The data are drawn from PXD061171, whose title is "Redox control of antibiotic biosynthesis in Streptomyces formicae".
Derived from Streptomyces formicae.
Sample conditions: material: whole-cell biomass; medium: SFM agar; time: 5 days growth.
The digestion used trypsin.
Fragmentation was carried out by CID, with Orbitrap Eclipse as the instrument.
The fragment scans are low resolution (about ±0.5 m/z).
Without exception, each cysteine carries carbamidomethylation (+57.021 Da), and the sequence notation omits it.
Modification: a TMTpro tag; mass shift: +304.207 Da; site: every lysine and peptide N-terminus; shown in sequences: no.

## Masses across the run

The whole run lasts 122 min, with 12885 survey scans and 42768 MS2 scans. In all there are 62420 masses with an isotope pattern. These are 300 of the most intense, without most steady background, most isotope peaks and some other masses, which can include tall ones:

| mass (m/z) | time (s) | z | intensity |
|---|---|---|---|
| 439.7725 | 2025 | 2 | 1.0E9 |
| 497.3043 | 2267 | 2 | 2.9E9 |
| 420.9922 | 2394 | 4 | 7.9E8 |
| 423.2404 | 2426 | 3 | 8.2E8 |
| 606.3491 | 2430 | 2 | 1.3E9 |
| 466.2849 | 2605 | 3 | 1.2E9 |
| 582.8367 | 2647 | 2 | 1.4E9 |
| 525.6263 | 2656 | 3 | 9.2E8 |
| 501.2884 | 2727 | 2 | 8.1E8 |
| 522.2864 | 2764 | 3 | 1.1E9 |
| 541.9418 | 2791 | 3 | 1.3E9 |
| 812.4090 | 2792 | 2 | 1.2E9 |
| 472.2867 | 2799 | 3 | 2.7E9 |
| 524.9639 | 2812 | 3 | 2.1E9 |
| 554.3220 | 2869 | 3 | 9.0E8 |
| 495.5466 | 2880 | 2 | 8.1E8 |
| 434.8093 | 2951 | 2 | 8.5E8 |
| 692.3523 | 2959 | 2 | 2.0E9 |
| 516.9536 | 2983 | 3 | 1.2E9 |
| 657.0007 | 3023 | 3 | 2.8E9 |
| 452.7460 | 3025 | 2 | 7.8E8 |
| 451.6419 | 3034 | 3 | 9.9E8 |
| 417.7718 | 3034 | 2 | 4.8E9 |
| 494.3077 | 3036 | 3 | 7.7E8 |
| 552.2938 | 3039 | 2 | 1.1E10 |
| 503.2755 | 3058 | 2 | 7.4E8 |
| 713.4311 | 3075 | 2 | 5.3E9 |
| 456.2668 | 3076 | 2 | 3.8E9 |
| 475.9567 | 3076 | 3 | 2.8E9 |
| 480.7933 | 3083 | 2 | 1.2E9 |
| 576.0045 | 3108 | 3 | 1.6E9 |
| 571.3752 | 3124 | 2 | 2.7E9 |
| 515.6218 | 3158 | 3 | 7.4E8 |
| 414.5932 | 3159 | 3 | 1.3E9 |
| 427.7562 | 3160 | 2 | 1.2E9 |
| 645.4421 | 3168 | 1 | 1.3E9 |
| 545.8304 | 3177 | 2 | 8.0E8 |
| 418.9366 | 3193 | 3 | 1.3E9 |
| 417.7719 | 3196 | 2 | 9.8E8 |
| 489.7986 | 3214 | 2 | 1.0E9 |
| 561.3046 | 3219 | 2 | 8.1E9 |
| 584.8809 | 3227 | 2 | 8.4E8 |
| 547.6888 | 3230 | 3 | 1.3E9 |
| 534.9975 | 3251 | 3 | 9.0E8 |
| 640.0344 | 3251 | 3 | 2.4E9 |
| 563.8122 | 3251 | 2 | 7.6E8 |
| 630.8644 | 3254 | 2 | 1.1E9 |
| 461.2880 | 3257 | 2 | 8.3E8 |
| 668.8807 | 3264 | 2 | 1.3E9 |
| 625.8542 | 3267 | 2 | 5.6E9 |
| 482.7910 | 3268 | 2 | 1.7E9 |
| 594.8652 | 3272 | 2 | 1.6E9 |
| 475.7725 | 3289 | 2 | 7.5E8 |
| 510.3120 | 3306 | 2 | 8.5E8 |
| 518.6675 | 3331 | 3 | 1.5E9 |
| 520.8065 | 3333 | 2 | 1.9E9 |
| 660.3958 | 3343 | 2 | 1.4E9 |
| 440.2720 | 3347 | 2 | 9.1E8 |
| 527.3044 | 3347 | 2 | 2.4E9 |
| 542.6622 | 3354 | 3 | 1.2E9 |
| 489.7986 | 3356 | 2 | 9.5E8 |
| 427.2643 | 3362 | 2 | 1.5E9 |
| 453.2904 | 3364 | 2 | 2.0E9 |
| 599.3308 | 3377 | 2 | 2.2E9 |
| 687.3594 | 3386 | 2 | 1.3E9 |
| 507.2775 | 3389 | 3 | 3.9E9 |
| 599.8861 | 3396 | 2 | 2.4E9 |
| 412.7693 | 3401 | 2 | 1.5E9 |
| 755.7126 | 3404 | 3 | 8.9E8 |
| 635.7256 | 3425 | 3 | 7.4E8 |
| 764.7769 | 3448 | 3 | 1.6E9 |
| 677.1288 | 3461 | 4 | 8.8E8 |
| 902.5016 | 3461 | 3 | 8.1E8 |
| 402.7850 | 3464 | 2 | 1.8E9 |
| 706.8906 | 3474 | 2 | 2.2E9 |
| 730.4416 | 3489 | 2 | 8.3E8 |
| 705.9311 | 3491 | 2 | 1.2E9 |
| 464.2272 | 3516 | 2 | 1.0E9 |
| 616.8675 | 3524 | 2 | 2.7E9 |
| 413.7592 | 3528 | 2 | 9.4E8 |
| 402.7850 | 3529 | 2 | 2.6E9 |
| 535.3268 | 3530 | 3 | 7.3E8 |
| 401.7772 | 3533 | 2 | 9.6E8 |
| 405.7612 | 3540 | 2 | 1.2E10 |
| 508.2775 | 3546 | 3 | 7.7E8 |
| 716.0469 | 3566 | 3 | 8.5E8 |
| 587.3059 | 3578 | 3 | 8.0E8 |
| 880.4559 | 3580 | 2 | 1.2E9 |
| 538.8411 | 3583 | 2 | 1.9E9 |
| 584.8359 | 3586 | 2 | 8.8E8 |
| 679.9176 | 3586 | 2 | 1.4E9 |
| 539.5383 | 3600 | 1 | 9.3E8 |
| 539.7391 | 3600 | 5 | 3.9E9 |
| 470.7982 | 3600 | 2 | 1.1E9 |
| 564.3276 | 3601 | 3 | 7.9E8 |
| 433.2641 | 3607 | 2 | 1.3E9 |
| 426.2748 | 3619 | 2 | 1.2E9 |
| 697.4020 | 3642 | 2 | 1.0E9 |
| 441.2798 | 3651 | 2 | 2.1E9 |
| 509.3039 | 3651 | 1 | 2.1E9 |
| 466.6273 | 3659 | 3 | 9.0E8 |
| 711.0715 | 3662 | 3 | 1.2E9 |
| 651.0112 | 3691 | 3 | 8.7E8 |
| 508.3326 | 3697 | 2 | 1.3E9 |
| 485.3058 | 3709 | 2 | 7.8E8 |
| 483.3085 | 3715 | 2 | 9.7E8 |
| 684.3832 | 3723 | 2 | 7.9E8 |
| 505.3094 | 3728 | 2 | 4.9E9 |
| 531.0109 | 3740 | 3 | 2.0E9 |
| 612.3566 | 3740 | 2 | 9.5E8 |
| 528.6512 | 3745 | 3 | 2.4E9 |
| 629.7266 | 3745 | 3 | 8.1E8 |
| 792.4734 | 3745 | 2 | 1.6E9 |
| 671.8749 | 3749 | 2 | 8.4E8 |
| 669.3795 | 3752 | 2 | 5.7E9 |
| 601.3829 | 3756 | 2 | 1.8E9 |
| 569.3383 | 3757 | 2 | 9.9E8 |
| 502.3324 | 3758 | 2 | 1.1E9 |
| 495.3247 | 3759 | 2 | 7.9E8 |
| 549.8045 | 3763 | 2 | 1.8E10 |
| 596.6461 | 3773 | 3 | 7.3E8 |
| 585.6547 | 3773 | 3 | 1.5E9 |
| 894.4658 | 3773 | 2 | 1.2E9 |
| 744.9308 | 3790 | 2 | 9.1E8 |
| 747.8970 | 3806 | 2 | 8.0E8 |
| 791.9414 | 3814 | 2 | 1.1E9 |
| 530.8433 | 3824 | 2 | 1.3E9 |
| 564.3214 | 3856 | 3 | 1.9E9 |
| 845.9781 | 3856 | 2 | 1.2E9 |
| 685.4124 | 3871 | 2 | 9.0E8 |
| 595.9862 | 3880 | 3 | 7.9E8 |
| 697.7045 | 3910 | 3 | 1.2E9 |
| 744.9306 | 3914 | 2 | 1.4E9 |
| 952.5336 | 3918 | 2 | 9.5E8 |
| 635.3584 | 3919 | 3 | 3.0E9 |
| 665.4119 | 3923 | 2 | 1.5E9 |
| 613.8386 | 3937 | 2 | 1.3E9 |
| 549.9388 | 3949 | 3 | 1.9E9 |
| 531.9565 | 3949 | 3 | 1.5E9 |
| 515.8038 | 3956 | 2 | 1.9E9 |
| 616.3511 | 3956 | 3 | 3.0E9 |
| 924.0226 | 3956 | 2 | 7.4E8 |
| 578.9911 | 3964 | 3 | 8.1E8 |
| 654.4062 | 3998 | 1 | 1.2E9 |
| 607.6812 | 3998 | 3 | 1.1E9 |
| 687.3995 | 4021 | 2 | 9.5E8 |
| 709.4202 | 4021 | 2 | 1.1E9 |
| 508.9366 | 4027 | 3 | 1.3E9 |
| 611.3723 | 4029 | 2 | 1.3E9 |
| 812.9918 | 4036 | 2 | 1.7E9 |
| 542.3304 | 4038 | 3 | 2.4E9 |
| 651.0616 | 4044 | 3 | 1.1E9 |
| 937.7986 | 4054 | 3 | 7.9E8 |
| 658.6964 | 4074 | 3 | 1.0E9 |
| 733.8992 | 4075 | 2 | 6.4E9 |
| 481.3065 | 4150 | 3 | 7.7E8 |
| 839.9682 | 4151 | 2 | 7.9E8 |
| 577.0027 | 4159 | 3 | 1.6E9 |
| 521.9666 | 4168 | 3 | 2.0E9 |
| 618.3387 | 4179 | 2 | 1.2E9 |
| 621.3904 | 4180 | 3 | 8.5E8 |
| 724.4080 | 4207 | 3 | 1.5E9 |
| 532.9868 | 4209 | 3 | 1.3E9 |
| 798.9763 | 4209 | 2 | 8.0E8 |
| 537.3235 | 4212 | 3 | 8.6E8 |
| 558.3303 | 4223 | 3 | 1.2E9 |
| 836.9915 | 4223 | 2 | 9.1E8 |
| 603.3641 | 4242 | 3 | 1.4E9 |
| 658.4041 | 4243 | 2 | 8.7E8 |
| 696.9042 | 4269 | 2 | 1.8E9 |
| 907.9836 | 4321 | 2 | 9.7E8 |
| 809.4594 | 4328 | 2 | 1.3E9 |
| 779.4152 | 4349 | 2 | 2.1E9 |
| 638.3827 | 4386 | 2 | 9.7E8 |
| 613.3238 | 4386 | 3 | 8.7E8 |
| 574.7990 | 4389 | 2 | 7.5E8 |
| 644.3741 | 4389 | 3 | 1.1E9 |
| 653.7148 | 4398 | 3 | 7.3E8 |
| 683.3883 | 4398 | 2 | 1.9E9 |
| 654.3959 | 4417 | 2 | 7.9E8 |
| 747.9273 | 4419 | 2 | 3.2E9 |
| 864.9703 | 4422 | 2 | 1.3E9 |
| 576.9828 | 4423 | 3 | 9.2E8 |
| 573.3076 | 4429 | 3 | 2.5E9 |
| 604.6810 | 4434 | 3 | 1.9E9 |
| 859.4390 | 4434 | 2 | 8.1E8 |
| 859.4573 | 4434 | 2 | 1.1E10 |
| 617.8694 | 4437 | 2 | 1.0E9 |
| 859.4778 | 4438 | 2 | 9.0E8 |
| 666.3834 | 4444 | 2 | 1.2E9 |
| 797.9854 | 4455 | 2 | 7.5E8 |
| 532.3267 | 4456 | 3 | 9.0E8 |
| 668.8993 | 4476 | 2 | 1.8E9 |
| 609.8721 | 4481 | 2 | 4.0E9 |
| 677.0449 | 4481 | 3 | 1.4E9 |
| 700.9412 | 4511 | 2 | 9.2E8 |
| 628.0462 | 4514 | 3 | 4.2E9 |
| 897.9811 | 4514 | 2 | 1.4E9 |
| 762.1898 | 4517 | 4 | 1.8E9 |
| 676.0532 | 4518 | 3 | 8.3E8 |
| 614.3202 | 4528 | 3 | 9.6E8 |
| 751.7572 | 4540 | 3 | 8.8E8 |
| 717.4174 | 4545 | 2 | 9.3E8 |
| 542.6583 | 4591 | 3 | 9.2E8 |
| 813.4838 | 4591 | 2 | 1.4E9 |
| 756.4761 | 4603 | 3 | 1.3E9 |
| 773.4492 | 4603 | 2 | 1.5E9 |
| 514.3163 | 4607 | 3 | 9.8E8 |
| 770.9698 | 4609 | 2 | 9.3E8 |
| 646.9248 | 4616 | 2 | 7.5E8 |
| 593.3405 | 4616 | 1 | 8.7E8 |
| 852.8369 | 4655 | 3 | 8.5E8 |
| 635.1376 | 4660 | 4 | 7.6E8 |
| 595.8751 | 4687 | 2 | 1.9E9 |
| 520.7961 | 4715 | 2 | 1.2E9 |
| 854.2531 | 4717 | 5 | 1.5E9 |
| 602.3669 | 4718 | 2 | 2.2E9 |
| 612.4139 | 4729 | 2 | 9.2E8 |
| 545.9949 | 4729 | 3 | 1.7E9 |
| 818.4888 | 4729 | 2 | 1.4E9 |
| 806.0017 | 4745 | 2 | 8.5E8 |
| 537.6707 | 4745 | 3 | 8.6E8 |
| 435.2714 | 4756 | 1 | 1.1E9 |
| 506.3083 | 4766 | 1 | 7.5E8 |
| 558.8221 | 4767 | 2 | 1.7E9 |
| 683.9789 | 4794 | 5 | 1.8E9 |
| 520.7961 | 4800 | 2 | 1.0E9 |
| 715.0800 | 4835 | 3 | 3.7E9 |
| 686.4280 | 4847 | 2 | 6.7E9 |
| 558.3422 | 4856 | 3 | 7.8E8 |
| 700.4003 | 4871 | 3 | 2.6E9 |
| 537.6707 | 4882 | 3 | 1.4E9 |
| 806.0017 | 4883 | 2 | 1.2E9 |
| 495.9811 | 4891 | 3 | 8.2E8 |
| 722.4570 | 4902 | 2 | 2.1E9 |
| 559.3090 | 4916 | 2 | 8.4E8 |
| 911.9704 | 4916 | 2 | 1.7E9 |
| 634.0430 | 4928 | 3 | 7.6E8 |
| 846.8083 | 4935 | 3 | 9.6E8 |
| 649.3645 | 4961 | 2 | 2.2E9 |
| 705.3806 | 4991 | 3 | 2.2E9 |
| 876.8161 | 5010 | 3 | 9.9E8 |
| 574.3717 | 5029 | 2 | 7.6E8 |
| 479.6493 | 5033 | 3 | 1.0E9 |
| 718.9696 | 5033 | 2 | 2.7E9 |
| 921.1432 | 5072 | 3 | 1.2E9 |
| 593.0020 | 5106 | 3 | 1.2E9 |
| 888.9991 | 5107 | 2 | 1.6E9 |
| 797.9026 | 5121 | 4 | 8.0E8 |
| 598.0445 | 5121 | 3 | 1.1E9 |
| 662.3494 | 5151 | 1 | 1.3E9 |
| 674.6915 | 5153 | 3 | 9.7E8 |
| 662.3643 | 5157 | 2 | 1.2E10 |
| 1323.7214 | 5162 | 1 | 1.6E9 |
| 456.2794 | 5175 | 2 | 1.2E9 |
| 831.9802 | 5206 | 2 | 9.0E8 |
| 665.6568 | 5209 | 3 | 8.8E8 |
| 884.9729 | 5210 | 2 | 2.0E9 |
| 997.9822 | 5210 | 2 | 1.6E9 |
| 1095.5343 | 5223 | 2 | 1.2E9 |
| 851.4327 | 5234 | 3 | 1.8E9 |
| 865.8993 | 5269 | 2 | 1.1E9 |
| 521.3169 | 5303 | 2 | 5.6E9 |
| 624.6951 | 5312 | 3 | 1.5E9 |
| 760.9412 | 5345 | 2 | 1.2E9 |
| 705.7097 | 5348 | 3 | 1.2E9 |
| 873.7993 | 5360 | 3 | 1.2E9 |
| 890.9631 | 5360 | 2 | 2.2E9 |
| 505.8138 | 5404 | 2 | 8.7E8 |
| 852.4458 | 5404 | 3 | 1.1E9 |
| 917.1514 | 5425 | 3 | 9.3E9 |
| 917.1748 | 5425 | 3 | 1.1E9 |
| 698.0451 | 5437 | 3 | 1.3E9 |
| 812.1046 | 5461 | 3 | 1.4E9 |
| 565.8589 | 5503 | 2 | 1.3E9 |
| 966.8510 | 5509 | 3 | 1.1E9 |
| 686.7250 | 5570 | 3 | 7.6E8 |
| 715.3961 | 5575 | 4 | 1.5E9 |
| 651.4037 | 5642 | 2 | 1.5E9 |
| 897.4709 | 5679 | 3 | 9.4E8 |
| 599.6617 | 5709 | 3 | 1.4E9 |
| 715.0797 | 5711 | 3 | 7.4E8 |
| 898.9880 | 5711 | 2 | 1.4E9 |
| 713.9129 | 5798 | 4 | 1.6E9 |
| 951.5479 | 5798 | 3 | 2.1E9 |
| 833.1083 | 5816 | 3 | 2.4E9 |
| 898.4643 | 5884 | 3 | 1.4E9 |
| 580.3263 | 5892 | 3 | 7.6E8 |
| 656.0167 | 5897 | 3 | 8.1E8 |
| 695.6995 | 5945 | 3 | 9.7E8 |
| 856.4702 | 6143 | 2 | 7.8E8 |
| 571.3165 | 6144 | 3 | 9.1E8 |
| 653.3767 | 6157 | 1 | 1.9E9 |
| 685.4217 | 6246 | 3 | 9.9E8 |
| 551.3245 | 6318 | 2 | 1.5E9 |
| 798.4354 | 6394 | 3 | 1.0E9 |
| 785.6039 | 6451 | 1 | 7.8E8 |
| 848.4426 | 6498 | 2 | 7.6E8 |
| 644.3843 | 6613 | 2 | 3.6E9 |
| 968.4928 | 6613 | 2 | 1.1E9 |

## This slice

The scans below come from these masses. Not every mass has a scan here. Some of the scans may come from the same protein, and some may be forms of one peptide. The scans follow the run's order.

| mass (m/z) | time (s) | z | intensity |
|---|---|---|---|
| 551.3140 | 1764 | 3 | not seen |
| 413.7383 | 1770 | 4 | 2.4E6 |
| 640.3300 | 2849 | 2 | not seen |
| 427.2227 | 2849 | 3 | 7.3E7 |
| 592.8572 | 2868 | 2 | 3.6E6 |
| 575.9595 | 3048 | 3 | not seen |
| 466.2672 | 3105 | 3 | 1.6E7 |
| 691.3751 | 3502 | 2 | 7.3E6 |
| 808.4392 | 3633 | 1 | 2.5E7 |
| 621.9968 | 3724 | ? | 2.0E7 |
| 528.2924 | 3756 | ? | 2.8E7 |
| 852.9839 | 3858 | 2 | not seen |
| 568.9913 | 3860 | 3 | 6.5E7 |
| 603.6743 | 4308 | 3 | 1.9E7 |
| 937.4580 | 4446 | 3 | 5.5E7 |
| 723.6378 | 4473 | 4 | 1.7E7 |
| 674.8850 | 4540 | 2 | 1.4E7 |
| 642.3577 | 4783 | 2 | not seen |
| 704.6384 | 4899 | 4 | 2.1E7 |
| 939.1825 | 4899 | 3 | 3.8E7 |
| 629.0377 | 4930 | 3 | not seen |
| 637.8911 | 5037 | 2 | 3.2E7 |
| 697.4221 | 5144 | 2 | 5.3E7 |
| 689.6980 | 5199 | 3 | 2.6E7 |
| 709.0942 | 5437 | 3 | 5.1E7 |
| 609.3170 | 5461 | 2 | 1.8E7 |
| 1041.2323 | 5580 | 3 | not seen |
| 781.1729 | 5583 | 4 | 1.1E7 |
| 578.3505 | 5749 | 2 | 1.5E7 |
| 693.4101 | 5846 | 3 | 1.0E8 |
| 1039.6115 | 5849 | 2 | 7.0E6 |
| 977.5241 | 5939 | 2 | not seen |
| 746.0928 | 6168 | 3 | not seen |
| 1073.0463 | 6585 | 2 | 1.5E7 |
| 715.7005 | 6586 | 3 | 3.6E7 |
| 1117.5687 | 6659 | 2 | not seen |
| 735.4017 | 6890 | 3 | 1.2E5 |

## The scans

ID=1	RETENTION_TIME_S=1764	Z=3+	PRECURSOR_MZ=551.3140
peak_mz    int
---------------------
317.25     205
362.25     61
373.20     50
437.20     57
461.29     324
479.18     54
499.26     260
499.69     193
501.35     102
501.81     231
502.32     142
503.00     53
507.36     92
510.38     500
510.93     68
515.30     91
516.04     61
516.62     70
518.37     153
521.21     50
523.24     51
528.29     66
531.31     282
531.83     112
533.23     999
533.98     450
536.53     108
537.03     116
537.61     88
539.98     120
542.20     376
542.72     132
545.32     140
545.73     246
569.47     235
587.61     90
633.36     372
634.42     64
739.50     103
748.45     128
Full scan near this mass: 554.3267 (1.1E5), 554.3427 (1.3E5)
Call: unknown

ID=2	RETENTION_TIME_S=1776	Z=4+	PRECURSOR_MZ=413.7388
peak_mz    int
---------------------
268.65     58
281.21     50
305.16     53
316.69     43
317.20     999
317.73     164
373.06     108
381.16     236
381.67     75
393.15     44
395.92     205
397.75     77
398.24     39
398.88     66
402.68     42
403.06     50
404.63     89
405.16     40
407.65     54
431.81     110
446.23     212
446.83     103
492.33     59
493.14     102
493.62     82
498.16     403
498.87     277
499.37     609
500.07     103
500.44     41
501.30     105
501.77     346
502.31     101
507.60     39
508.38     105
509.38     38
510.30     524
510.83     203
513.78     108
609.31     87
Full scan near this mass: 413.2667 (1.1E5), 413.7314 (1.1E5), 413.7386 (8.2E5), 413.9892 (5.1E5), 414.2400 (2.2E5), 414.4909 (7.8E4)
Call: RGDQPPAPRPTR (prob. 0.75)
Explained peaks: 317.20: b3^2; 373.06: y3 or y10-H2O^3; 381.16: b4^2; 397.75: y7^2; 446.23: y8^2; 501.30: b2-NH3 or y9-H2O^2; 510.30: y9^2; 513.78: b7^2; 609.31: y5-NH3

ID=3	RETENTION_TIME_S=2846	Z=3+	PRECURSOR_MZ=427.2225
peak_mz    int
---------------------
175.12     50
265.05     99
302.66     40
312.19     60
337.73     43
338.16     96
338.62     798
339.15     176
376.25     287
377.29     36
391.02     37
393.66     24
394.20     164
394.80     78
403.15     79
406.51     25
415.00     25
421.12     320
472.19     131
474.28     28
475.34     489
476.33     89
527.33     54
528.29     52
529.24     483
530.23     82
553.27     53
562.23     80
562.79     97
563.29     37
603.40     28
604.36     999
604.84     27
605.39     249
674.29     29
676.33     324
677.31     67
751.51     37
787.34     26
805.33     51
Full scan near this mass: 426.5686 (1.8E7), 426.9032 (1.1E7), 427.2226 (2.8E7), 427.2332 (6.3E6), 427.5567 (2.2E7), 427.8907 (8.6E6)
Call: AVEFGCHR (prob. 0.99)
Explained peaks: 175.12: y1; 265.05: y4^2; 312.19: y2; 338.62: y5^2; 376.25: b1 or b4^2; 394.20: y6-H2O^2; 403.15: y6^2; 421.12: precursor-H2O^3; 472.19: y3; 475.34: b2; 476.33: b2 13C; 529.24: y4; 530.23: y4 13C; 553.27: b7^2; 604.36: b3; 676.33: y5; 677.31: y5 13C; 751.51: b4; 787.34: y6-H2O; 805.33: y6

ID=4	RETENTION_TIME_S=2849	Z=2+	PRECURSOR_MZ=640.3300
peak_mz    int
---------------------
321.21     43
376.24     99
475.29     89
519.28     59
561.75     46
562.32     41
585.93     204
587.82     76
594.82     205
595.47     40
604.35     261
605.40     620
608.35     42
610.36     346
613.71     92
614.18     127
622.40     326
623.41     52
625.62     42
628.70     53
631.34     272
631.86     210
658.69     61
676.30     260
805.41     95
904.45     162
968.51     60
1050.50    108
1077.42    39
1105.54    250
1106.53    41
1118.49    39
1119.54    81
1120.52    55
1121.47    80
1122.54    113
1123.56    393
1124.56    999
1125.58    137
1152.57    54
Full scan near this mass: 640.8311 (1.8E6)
Same neutral mass as scan 3, in a different charge state and at about the same time. The peaks in common include that scan's b2, b3, y5 and y6.
Call: AVEFGCHR (prob. 0.99)
Explained peaks: 376.24: b1; 475.29: b2; 604.35: b3; 631.34: precursor-H2O^2; 676.30: y5; 805.41: y6; 904.45: y7; 968.51: b6; 1105.54: b7; 1106.53: b7 13C

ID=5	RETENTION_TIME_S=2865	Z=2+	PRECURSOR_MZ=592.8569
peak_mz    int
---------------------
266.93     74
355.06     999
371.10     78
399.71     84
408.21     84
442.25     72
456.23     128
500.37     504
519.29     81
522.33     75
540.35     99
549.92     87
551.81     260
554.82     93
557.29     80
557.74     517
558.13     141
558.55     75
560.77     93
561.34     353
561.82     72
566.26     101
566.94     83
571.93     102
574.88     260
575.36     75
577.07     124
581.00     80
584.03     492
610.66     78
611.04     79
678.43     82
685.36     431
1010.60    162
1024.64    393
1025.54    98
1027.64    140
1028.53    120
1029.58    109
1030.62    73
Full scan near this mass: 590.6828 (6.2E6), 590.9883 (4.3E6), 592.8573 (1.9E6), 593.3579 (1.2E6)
Call: HADVALVR (prob. 0.70)
Explained peaks: 399.71: b5^2; 442.25: b1; 456.23: b6^2; 540.35: y5-NH3; 557.74: y5; 584.03: precursor-H2O^2; 1010.60: b7

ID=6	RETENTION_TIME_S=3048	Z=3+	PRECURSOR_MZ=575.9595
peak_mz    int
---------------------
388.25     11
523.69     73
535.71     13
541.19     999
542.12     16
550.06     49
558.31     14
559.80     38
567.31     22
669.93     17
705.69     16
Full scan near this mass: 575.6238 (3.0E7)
Call: SCGTGACAVAVAAAR (prob. 0.60)
Explained peaks: 541.19: y6-NH3; 542.12: y6-NH3 13C

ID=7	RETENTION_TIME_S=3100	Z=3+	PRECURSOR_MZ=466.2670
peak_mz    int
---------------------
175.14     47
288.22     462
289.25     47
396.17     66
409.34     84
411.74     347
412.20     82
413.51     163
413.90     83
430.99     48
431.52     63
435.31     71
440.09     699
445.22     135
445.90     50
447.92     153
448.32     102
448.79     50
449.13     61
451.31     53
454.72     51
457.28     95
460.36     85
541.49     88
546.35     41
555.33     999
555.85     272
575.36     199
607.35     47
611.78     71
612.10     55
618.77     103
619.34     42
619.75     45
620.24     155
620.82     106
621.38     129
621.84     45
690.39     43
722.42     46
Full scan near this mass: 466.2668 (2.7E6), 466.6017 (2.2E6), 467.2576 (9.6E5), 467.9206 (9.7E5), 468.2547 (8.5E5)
Call: RFVDGTEIR (prob. 0.98)
Explained peaks: 175.14: y1; 288.22: y2; 411.74: b4^2; 440.09: b5^2; 555.33: b7^2; 575.36: y5; 611.78: b8^2

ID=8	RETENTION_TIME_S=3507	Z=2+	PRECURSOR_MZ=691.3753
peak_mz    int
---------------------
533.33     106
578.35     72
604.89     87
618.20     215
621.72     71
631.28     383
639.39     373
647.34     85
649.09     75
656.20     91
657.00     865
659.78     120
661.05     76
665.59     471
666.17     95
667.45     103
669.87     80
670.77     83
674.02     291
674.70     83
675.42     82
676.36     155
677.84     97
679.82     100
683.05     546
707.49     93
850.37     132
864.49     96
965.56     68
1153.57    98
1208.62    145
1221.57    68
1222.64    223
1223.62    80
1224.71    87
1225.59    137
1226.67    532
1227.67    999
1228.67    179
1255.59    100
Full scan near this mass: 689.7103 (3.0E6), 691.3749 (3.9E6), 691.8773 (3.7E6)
Call: SSVEGVMNVR (prob. 0.40)
Explained peaks: 578.35: b3; 618.20: y5; 675.42: y6; 707.49: b4

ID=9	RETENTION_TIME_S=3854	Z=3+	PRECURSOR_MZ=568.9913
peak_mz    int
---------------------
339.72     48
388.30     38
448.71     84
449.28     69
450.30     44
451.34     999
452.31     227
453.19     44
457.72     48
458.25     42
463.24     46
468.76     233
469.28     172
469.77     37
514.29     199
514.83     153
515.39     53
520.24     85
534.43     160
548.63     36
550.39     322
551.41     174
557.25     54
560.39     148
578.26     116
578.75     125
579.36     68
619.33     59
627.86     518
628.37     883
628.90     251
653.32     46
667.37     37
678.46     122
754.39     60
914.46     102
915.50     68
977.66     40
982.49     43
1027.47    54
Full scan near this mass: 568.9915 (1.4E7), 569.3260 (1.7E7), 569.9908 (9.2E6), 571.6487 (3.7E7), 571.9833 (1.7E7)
Call: NAYTCLQVK (prob. 0.99)
Explained peaks: 339.72: y3^2; 448.71: b5-H2O^2; 451.34: y1; 452.31: y1 13C; 457.72: b5^2; 514.29: b6^2; 550.39: y2; 578.75: b7^2; 627.86: b8^2; 653.32: b3; 678.46: y3; 754.39: b4; 914.46: b5; 915.50: b5 13C; 1027.47: b6

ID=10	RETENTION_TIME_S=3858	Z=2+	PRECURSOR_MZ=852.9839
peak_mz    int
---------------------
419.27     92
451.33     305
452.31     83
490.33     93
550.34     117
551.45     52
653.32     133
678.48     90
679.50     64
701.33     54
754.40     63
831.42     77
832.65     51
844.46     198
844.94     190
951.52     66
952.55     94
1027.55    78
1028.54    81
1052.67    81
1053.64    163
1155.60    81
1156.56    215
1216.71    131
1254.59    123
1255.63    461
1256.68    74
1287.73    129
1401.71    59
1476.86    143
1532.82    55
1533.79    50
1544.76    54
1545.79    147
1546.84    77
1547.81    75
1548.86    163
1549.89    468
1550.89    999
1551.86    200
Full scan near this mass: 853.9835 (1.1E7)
The same neutral mass as scan 9, in a different charge state and at about the same time. Shared peaks include scan 9's b3, b4, b6, y1, y2 and y3.
Call: NAYTCLQVK (prob. 0.99)
Explained peaks: 419.27: b1; 451.33: y1; 452.31: y1 13C; 490.33: b2; 550.34: y2; 551.45: y2 13C; 653.32: b3; 678.48: y3; 754.40: b4; 844.94: precursor-NH3^2; 951.52: y5; 1027.55: b6; 1052.67: y6; 1155.60: b7; 1254.59: b8

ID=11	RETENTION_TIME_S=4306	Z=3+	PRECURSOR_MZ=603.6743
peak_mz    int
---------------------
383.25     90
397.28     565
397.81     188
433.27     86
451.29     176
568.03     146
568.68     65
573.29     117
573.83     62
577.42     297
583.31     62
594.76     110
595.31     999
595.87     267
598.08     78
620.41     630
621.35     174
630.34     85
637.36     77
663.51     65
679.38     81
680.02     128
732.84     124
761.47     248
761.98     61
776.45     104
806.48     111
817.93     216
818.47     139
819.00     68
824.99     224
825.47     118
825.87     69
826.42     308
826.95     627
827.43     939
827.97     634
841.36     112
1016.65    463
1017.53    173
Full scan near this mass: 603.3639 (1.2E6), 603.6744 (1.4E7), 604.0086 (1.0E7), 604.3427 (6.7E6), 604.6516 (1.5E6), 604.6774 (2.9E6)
Call: QFGRPIADFQGLR (prob. 0.99)
Explained peaks: 397.28: b4^2; 433.27: b1; 595.31: b8^2; 598.08: precursor-H2O^3; 620.41: y5; 621.35: y5 13C; 637.36: b3; 680.02: y12-H2O^2; 732.84: b10^2; 761.47: b11^2; 776.45: b4-NH3; 806.48: y7; 817.93: b12^2; 1016.65: y9; 1017.53: y9 13C

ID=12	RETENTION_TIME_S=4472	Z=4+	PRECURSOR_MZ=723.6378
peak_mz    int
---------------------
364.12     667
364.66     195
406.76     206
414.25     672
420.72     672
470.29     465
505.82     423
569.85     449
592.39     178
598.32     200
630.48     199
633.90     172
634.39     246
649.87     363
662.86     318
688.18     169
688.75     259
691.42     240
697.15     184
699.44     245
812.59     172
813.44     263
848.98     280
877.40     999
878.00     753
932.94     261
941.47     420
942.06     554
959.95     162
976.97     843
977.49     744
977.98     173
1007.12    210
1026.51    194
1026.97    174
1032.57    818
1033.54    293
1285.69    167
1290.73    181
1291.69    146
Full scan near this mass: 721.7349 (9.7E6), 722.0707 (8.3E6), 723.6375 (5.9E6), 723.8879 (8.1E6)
Call: HGIDLVAQGADLVDVGGESTRPGAPR (prob. 0.99)
Explained peaks: 364.12: b4^2; 414.25: a1; 420.72: b5^2; 470.29: b6^2; 505.82: b7^2; 569.85: b8^2; 592.39: y12^2; 598.32: b9^2; 633.90: b10^2; 649.87: y13^2; 691.42: b11^2; 699.44: y14^2 or a4; 812.59: a5; 813.44: y16^2; 848.98: y17^2; 877.40: y18^2; 941.47: y19^2; 976.97: y20^2; 1026.97: y21^2

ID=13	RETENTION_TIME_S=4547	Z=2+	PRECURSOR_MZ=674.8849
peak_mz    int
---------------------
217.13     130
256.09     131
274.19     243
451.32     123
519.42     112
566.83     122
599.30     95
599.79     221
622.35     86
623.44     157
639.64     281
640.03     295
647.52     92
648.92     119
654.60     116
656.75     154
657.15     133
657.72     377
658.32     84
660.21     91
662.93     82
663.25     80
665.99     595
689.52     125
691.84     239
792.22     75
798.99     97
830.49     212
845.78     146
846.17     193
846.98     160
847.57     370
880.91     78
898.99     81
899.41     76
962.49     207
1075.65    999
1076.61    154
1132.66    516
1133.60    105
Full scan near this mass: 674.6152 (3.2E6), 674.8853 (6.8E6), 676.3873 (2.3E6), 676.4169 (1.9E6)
Call: TIGLGTDIGPT (prob. 0.99)
Explained peaks: 217.13: y2; 256.09: y3-H2O; 274.19: y3; 519.42: b2; 660.21: y7; 665.99: precursor-H2O^2; 689.52: b4; 830.49: y9; 847.57: b6; 962.49: b7; 1075.65: b8; 1076.61: b8 13C; 1132.66: b9; 1133.60: b9 13C

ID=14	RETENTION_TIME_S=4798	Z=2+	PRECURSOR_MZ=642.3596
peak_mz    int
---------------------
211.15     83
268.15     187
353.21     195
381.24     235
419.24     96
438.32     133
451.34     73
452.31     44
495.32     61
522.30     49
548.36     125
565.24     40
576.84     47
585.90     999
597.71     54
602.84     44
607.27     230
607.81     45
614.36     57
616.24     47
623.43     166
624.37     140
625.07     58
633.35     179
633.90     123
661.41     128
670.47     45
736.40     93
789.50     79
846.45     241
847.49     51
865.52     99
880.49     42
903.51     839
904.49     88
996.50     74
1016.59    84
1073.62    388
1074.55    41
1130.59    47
Call: not identified

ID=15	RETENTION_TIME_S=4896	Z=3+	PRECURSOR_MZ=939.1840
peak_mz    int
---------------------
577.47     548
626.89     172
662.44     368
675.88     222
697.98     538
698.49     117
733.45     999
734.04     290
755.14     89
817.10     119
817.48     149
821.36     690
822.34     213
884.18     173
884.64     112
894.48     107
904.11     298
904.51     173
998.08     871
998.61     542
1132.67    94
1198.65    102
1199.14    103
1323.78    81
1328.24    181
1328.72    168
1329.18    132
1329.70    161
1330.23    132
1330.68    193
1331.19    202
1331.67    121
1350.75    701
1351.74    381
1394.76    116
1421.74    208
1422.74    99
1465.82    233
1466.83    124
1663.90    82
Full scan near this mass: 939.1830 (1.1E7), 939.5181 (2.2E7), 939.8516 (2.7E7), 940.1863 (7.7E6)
Call: DKWDVAAAPKPGNWGGSF (prob. 0.90)
Explained peaks: 577.47: b4^2; 626.89: b5^2; 662.44: b6^2; 675.88: y10^2; 697.98: b7^2; 733.45: b8^2; 755.14: b13^3; 817.48: b14^3; 821.36: y8; 822.34: y8 13C; 884.18: b17^3; 998.08: b10^2; 1199.14: y17^2; 1323.78: b6; 1350.75: y10; 1351.74: y10 13C; 1394.76: b7; 1421.74: y11; 1422.74: y11 13C; 1465.82: b8; 1466.83: b8 13C

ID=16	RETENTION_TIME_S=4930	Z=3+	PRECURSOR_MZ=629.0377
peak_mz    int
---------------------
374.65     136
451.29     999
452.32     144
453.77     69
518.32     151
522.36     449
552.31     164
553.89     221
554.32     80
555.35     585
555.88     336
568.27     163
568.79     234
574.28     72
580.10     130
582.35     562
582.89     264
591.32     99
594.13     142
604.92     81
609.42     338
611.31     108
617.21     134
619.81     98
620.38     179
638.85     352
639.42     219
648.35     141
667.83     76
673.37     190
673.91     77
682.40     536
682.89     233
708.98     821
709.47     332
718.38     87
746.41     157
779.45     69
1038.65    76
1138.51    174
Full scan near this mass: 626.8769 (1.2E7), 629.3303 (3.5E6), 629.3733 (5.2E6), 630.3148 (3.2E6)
Call: IAAQFAEAGLSAK (prob. 0.90)
Explained peaks: 451.29: y1; 452.32: y1 13C; 453.77: b6^2; 518.32: b7^2; 522.36: y2; 553.89: b8^2; 582.35: b9^2; 609.42: y3; 638.85: b10^2; 673.37: b11-H2O^2; 682.40: b11^2; 708.98: b12-H2O^2; 718.38: b12^2; 779.45: y5

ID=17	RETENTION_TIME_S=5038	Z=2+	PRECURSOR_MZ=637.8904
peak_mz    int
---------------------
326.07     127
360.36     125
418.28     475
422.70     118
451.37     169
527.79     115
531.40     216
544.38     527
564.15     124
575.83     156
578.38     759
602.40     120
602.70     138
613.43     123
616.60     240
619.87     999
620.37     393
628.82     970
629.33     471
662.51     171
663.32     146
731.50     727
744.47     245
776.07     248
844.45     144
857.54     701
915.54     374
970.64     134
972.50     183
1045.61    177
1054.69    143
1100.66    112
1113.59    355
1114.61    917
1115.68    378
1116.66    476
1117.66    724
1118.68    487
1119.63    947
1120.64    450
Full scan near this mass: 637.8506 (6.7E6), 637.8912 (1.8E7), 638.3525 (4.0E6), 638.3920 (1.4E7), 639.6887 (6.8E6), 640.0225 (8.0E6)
Call: LLAELAGQR (prob. 0.99)
Explained peaks: 360.36: y3; 418.28: b1; 531.40: b2; 544.38: y5; 602.40: b3; 628.82: precursor-H2O^2; 731.50: b4; 744.47: y7; 844.45: b5; 857.54: y8; 915.54: b6; 972.50: b7; 1100.66: b8

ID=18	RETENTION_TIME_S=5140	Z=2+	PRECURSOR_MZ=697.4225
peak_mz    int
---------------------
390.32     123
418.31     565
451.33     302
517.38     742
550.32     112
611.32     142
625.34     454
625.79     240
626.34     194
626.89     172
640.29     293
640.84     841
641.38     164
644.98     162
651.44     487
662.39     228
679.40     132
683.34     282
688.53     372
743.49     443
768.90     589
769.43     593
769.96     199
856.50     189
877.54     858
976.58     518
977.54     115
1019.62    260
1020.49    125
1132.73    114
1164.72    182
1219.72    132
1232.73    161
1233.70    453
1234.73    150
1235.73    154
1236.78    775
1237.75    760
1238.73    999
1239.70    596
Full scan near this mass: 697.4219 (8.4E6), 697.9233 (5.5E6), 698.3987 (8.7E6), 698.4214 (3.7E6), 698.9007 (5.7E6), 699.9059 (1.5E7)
Call: none found

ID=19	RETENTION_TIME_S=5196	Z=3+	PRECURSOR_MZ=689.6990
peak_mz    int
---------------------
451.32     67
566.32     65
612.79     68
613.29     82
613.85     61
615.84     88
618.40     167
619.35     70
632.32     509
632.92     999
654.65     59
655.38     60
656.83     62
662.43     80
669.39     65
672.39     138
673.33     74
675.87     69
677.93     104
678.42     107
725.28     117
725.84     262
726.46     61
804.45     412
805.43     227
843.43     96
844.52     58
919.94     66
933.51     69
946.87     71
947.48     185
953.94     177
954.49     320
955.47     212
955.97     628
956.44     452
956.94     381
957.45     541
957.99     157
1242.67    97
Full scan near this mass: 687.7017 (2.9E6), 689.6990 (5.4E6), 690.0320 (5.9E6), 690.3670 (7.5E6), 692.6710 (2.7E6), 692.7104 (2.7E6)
Call: unidentified

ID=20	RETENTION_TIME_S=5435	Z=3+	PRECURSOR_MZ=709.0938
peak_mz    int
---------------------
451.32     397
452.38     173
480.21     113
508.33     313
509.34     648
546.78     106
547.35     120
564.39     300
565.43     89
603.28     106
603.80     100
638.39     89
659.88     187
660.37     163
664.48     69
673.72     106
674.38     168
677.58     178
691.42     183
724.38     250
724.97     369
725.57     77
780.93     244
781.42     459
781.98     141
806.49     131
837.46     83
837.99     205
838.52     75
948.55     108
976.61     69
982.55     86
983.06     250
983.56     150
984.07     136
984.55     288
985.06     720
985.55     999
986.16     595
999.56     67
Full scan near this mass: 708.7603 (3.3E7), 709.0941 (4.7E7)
Call: unidentified

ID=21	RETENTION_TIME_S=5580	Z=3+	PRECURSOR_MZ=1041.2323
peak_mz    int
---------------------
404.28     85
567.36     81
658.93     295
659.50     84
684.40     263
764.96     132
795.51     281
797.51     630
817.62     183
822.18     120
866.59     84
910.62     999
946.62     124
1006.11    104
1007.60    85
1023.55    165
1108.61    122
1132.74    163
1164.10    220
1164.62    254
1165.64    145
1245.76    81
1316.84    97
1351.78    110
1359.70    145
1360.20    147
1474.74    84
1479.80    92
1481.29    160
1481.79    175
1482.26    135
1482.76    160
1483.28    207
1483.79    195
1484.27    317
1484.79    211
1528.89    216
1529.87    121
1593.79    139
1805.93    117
Call: VYLDAGNAGWQNPDALWEPLKR (prob. 0.99)
Explained peaks: 404.28: b1; 567.36: b2; 658.93: y8^2; 764.96: y10^2; 795.51: b4; 797.51: b12^2; 817.62: y4; 822.18: y11^2; 866.59: b5; 946.62: y5; 1007.60: y14^2; 1108.61: b8; 1132.74: y6; 1164.10: y18^2; 1245.76: y7; 1316.84: y8; 1351.78: b10; 1360.20: y21^2; 1474.74: b21^2; 1479.80: b11; 1528.89: y10; 1529.87: y10 13C; 1593.79: b12; 1805.93: b14

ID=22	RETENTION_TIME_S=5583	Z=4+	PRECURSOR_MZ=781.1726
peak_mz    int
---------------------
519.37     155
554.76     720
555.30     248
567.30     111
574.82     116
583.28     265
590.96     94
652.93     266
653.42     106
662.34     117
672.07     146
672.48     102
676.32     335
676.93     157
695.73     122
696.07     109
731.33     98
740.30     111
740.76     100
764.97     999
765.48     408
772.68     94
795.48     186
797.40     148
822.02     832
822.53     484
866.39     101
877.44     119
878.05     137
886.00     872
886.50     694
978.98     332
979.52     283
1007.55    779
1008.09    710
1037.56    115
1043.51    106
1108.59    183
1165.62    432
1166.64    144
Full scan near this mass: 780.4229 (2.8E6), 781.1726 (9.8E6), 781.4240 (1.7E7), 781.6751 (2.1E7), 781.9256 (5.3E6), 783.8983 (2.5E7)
The same neutral mass as scan 21, at another charge and at about the same time. Recurring here: scan 21's b2, b4, b5, b8, b12^2, y10^2, y11^2 and y14^2.
Call: VYLDAGNAGWQNPDALWEPLKR (prob. 0.90)
Explained peaks: 567.30: b2; 662.34: b3-H2O; 740.30: b11^2; 764.97: y10^2; 795.48: b4; 797.40: b12^2; 822.02: y11^2; 866.39: b5; 886.00: y12^2; 978.98: y13^2; 1007.55: y14^2; 1037.56: b7; 1043.51: y15^2; 1108.59: b8; 1165.62: b9; 1166.64: b9 13C

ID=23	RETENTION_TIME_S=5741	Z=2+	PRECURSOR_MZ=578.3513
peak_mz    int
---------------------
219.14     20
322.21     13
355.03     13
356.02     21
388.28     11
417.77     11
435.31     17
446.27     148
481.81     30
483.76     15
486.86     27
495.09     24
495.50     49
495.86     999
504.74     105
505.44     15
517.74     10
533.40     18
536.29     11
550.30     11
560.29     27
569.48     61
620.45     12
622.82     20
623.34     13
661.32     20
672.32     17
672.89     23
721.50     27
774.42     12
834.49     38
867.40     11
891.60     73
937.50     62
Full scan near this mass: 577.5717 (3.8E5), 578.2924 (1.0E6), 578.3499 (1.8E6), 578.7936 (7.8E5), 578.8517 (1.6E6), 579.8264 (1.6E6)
Call: TTLTIGVF (prob. 0.85)
Explained peaks: 322.21: y3; 569.48: precursor-H2O^2; 721.50: b4; 834.49: b5; 891.60: b6

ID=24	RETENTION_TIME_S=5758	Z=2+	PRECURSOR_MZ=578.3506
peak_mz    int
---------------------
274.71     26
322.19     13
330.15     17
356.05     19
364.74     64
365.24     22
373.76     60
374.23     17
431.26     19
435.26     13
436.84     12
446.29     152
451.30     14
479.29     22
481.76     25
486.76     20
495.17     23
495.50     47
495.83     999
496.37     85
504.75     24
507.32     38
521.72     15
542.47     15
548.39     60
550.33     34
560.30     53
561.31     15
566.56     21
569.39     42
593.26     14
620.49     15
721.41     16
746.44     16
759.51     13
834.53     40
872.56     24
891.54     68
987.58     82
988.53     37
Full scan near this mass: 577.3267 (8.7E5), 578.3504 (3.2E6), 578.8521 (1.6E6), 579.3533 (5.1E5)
Call: TTLTIGVF (prob. 0.85)
Explained peaks: 479.29: a2; 507.32: b2; 569.39: precursor-H2O^2; 834.53: b5; 891.54: b6

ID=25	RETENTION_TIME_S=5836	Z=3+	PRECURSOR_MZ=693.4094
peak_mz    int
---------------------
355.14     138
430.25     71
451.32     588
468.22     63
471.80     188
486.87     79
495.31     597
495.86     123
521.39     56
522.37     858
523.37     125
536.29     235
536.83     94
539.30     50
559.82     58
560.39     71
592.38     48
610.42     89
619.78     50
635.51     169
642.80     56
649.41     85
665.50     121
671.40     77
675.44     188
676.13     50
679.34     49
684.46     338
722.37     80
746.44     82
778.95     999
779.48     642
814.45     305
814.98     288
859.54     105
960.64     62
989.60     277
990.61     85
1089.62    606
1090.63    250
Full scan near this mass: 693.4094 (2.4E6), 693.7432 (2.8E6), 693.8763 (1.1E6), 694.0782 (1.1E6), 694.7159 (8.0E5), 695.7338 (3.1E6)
Call: LAAWLTEPEQLAK (prob. 0.99)
Explained peaks: 430.25: b5^2; 451.32: y1; 471.80: b6-H2O^2; 495.31: y6^2; 522.37: y2; 523.37: y2 13C; 536.29: b7-H2O^2; 559.82: y7^2; 560.39: b3; 610.42: y8^2; 635.51: y3; 649.41: b9-H2O^2; 722.37: b10^2; 746.44: b4; 778.95: b11^2; 814.45: b12^2; 859.54: b5; 960.64: b6; 989.60: y6; 990.61: y6 13C; 1089.62: b7; 1090.63: b7 13C

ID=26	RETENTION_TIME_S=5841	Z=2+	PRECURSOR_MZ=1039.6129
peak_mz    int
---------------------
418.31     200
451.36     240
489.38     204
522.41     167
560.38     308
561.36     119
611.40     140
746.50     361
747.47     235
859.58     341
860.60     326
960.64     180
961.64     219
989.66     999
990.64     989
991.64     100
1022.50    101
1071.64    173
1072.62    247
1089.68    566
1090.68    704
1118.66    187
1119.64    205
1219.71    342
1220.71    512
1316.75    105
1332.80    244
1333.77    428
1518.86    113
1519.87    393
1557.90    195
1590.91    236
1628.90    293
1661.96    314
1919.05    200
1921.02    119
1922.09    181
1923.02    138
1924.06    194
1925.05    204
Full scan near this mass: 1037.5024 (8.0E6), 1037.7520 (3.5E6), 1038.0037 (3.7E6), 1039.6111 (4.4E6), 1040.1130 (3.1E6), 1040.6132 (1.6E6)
The same neutral mass as scan 25, in a different charge state and at about the same time. Shared peaks include scan 25's b3, b4, b5, b6, b7, y1, y2 and y6.
Call: LAAWLTEPEQLAK (prob. 0.99)
Explained peaks: 418.31: b1; 451.36: y1; 489.38: b2; 522.41: y2; 560.38: b3; 561.36: b3 13C; 746.50: b4; 859.58: b5; 960.64: b6; 989.66: y6; 1071.64: b7-H2O; 1072.62: b7-NH3; 1089.68: b7; 1118.66: y7; 1219.71: y8; 1332.80: y9; 1518.86: y10

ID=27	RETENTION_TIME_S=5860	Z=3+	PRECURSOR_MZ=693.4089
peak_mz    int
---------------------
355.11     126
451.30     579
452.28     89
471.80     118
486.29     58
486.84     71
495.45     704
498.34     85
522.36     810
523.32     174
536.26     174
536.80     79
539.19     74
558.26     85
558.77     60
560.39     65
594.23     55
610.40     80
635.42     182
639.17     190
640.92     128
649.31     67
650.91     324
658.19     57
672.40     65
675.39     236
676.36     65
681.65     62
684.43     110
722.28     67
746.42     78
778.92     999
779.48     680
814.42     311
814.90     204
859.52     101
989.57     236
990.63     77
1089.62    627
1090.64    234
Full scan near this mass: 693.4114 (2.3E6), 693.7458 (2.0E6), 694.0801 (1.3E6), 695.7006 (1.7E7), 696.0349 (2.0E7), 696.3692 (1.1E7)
The same precursor as scan 25 and at about the same time. Recurring here: scan 25's b11^2, b12^2, y1, y2, y3, y6, y6^2 and y8^2.
Call: LAAWLTEPEQLAK (prob. 0.99)
Explained peaks: 451.30: y1; 452.28: y1 13C; 471.80: b6-H2O^2; 486.29: y6-H2O^2; 495.45: y6^2; 522.36: y2; 523.32: y2 13C; 536.26: b7-H2O^2; 560.39: b3; 610.40: y8^2; 635.42: y3; 649.31: b9-H2O^2; 722.28: b10^2; 778.92: b11^2; 814.42: b12^2; 859.52: b5; 989.57: y6; 990.63: y6 13C; 1089.62: b7; 1090.64: b7 13C

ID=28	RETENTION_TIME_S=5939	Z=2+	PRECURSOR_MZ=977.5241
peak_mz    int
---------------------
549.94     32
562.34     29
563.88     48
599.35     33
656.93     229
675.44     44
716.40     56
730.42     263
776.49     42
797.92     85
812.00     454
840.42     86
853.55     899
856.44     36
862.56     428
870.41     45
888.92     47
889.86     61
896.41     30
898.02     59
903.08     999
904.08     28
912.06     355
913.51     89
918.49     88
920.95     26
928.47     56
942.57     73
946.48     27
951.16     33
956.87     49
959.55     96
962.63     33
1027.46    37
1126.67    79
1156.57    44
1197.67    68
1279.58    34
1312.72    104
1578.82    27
Call: AWITHGGVADFYTVL (prob. 0.99)
Explained peaks: 562.34: b2; 563.88: b8^2; 599.35: b9^2; 656.93: b10^2; 675.44: b3; 730.42: b11^2; 776.49: b4; 812.00: b12^2; 853.55: b13-H2O^2; 862.56: b13^2; 903.08: b14-H2O^2; 912.06: b14^2; 913.51: b5; 942.57: a6; 1027.46: b7; 1126.67: b8; 1197.67: b9; 1279.58: y12; 1312.72: b10; 1578.82: y14

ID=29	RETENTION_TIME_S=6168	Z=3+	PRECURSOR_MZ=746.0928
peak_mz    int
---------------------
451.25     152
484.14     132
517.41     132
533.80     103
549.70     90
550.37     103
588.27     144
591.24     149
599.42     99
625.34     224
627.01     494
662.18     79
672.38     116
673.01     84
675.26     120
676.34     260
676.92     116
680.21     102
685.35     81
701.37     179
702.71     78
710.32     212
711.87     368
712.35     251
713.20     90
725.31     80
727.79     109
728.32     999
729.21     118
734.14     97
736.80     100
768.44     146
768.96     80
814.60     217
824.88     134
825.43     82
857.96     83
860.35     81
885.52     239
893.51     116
Call: LGPIEHDDAVALLAAITGR (prob. 0.99)
Explained peaks: 517.41: y5; 533.80: b7^2; 588.27: y6 or y17^3; 627.01: b9^2; 676.34: b10^2; 685.35: b4; 701.37: y7; 711.87: y14^2 or b11^2; 768.44: b12^2; 814.60: y8 or b5; 885.52: y9

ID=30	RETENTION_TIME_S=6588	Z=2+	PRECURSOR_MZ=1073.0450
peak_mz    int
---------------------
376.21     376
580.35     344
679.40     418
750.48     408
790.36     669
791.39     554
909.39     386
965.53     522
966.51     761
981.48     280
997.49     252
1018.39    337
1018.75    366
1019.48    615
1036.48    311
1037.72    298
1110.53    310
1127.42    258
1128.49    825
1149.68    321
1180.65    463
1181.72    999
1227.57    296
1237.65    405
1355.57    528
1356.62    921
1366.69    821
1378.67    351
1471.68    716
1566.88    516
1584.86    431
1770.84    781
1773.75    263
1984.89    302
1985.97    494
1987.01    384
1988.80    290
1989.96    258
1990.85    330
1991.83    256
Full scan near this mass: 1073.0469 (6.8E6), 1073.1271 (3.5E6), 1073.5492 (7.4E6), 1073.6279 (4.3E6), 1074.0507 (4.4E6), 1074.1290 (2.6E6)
Call: AWLDEVFAEYEDVVR (prob. 0.90)
Explained peaks: 376.21: b1; 790.36: b4; 909.39: y7; 1018.39: b6; 1127.42: y9; 1355.57: y11

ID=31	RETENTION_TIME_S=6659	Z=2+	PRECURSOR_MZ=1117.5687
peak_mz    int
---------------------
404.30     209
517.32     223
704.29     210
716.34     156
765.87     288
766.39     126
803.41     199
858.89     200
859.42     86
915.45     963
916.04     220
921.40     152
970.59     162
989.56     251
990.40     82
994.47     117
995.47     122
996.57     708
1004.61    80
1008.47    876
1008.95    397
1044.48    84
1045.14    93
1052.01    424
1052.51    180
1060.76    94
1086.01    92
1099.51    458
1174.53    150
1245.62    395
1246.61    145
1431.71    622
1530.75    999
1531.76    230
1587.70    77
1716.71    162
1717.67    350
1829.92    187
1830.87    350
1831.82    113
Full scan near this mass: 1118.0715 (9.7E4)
Call: VLPDSDDQAWVGELWSL (prob. 0.99)
Explained peaks: 404.30: b1; 517.32: b2; 704.29: y6; 803.41: y7; 989.56: y8; 990.40: y8 13C; 1174.53: b8; 1245.62: b9; 1246.61: b9 13C; 1431.71: b10; 1530.75: b11; 1531.76: b11 13C; 1587.70: b12; 1716.71: b13; 1717.67: y15; 1829.92: b14; 1830.87: y16; 1831.82: y16 13C

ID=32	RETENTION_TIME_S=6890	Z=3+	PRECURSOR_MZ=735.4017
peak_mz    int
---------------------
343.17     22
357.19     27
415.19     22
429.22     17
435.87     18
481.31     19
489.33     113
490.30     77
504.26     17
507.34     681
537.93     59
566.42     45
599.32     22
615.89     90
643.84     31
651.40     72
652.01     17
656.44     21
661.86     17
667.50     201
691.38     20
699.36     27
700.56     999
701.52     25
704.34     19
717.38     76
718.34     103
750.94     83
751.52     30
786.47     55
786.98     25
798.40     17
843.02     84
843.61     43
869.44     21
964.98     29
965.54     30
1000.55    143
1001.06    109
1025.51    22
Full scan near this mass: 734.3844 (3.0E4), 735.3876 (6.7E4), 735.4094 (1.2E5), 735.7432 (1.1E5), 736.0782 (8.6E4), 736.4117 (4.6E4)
Call: LGIAACAIGVAQAALDEAVS (prob. 0.60)
Explained peaks: 615.89: b10^2; 651.40: b11^2; 750.94: b13^2; 786.47: b14^2; 843.02: b15^2; 964.98: b17^2; 1000.55: b18^2

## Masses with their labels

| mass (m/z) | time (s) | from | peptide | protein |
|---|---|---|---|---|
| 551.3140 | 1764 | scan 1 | unknown | - |
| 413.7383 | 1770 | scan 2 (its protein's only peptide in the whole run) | RGDQPPAPRPTR (uncertain) | histidine kinase (A0A291QKT2), if the peptide is right (rests on one peptide) |
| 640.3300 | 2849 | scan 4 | AVEFGCHR | Uncharacterized protein (A0A291QGR9) |
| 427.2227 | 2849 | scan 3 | AVEFGCHR | Uncharacterized protein (A0A291QGR9) |
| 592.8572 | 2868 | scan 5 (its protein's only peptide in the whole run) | HADVALVR (uncertain) | Luciferase-like domain-containing protein (A0A291Q571), if the peptide is right (rests on one peptide) |
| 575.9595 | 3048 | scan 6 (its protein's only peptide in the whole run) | SCGTGACAVAVAAAR (uncertain) | dapF, if the peptide is right (rests on one peptide) |
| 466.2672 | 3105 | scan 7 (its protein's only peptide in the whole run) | RFVDGTEIR | Phenylacetate-CoA oxygenase/reductase, PaaK subunit (A0A291QC90) (rests on one peptide) |
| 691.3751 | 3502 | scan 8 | SSVEGVMNVR (only a guess) | Cellulosomal protein (A0A291QIP1), if the peptide is right |
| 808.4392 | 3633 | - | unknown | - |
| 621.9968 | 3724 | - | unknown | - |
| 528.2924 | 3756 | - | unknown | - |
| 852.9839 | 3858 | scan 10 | NAYTCLQVK | Uncharacterized protein (A0A291QGR9) |
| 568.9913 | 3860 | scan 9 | NAYTCLQVK | Uncharacterized protein (A0A291QGR9) |
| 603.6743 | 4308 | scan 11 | QFGRPIADFQGLR | Butyryl-CoA dehydrogenase (A0A291Q396) |
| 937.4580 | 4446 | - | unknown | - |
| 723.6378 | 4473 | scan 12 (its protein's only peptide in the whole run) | HGIDLVAQGADLVDVGGESTRPGAPR | Dihydropteroate synthase (A0A291QD86) (rests on one peptide) |
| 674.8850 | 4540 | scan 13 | TIGLGTDIGPT | Putative sugar binding secreted protein (A0A291Q8S2) |
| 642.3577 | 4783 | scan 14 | unknown | - |
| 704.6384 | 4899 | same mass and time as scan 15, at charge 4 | DKWDVAAAPKPGNWGGSF | Putative sugar binding secreted protein (A0A291Q8S2) |
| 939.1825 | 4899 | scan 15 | DKWDVAAAPKPGNWGGSF | Putative sugar binding secreted protein (A0A291Q8S2) |
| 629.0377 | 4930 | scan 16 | IAAQFAEAGLSAK | Putative sugar binding secreted protein (A0A291Q8S2) |
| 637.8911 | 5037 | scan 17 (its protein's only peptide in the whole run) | LLAELAGQR | Pseudouridine-5' phosphatase (A0A291Q4Q5) (rests on one peptide) |
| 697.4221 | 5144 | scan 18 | unknown | - |
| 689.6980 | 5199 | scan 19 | unknown | - |
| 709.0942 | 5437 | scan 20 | unknown | - |
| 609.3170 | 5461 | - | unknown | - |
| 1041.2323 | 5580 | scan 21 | VYLDAGNAGWQNPDALWEPLKR | Glucanase (A0A291Q8X3) |
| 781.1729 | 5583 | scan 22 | VYLDAGNAGWQNPDALWEPLKR | Glucanase (A0A291Q8X3) |
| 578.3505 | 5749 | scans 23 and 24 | TTLTIGVF | Putative sugar binding secreted protein (A0A291Q8S2) |
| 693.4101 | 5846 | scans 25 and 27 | LAAWLTEPEQLAK | Putative sugar binding secreted protein (A0A291Q8S2) |
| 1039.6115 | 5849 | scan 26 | LAAWLTEPEQLAK | Putative sugar binding secreted protein (A0A291Q8S2) |
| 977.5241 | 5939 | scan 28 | AWITHGGVADFYTVL | Butyryl-CoA dehydrogenase (A0A291Q396) |
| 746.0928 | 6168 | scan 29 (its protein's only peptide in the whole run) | LGPIEHDDAVALLAAITGR | Putative regulatory protein (A0A291Q1S0) (rests on one peptide) |
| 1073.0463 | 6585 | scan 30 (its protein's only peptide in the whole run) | AWLDEVFAEYEDVVR | Exodeoxyribonuclease III (A0A291QA82) (rests on one peptide) |
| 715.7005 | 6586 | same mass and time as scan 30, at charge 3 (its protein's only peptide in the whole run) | AWLDEVFAEYEDVVR | Exodeoxyribonuclease III (A0A291QA82) (rests on one peptide) |
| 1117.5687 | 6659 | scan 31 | VLPDSDDQAWVGELWSL | Uncharacterized protein (A0A291QGR9) |
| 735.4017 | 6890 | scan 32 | LGIAACAIGVAQAALDEAVS (uncertain) | Butyryl-CoA dehydrogenase (A0A291Q396), if the peptide is right |

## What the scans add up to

- Scans 3, 4, 9, 10 and 31: 3 peptides of Uncharacterized protein (KY5_5699, A0A291QGR9). These scans cover residues 64-80 and 134-150 of its 357 residues.
- Scans 11 and 28: 2 peptides of Butyryl-CoA dehydrogenase (KY5_1171c, A0A291Q396). These scans cover residues 163-177 and 277-289 of its 390 residues. Scan 32 may belong here too.
- Scans 13, 15, 16, 23, 24, 25, 26 and 27: 5 peptides of Putative sugar binding secreted protein (KY5_2940, A0A291Q8S2). These scans cover residues 50-57, 156-166, 255-267, 307-324 and 340-352 of its 444 residues.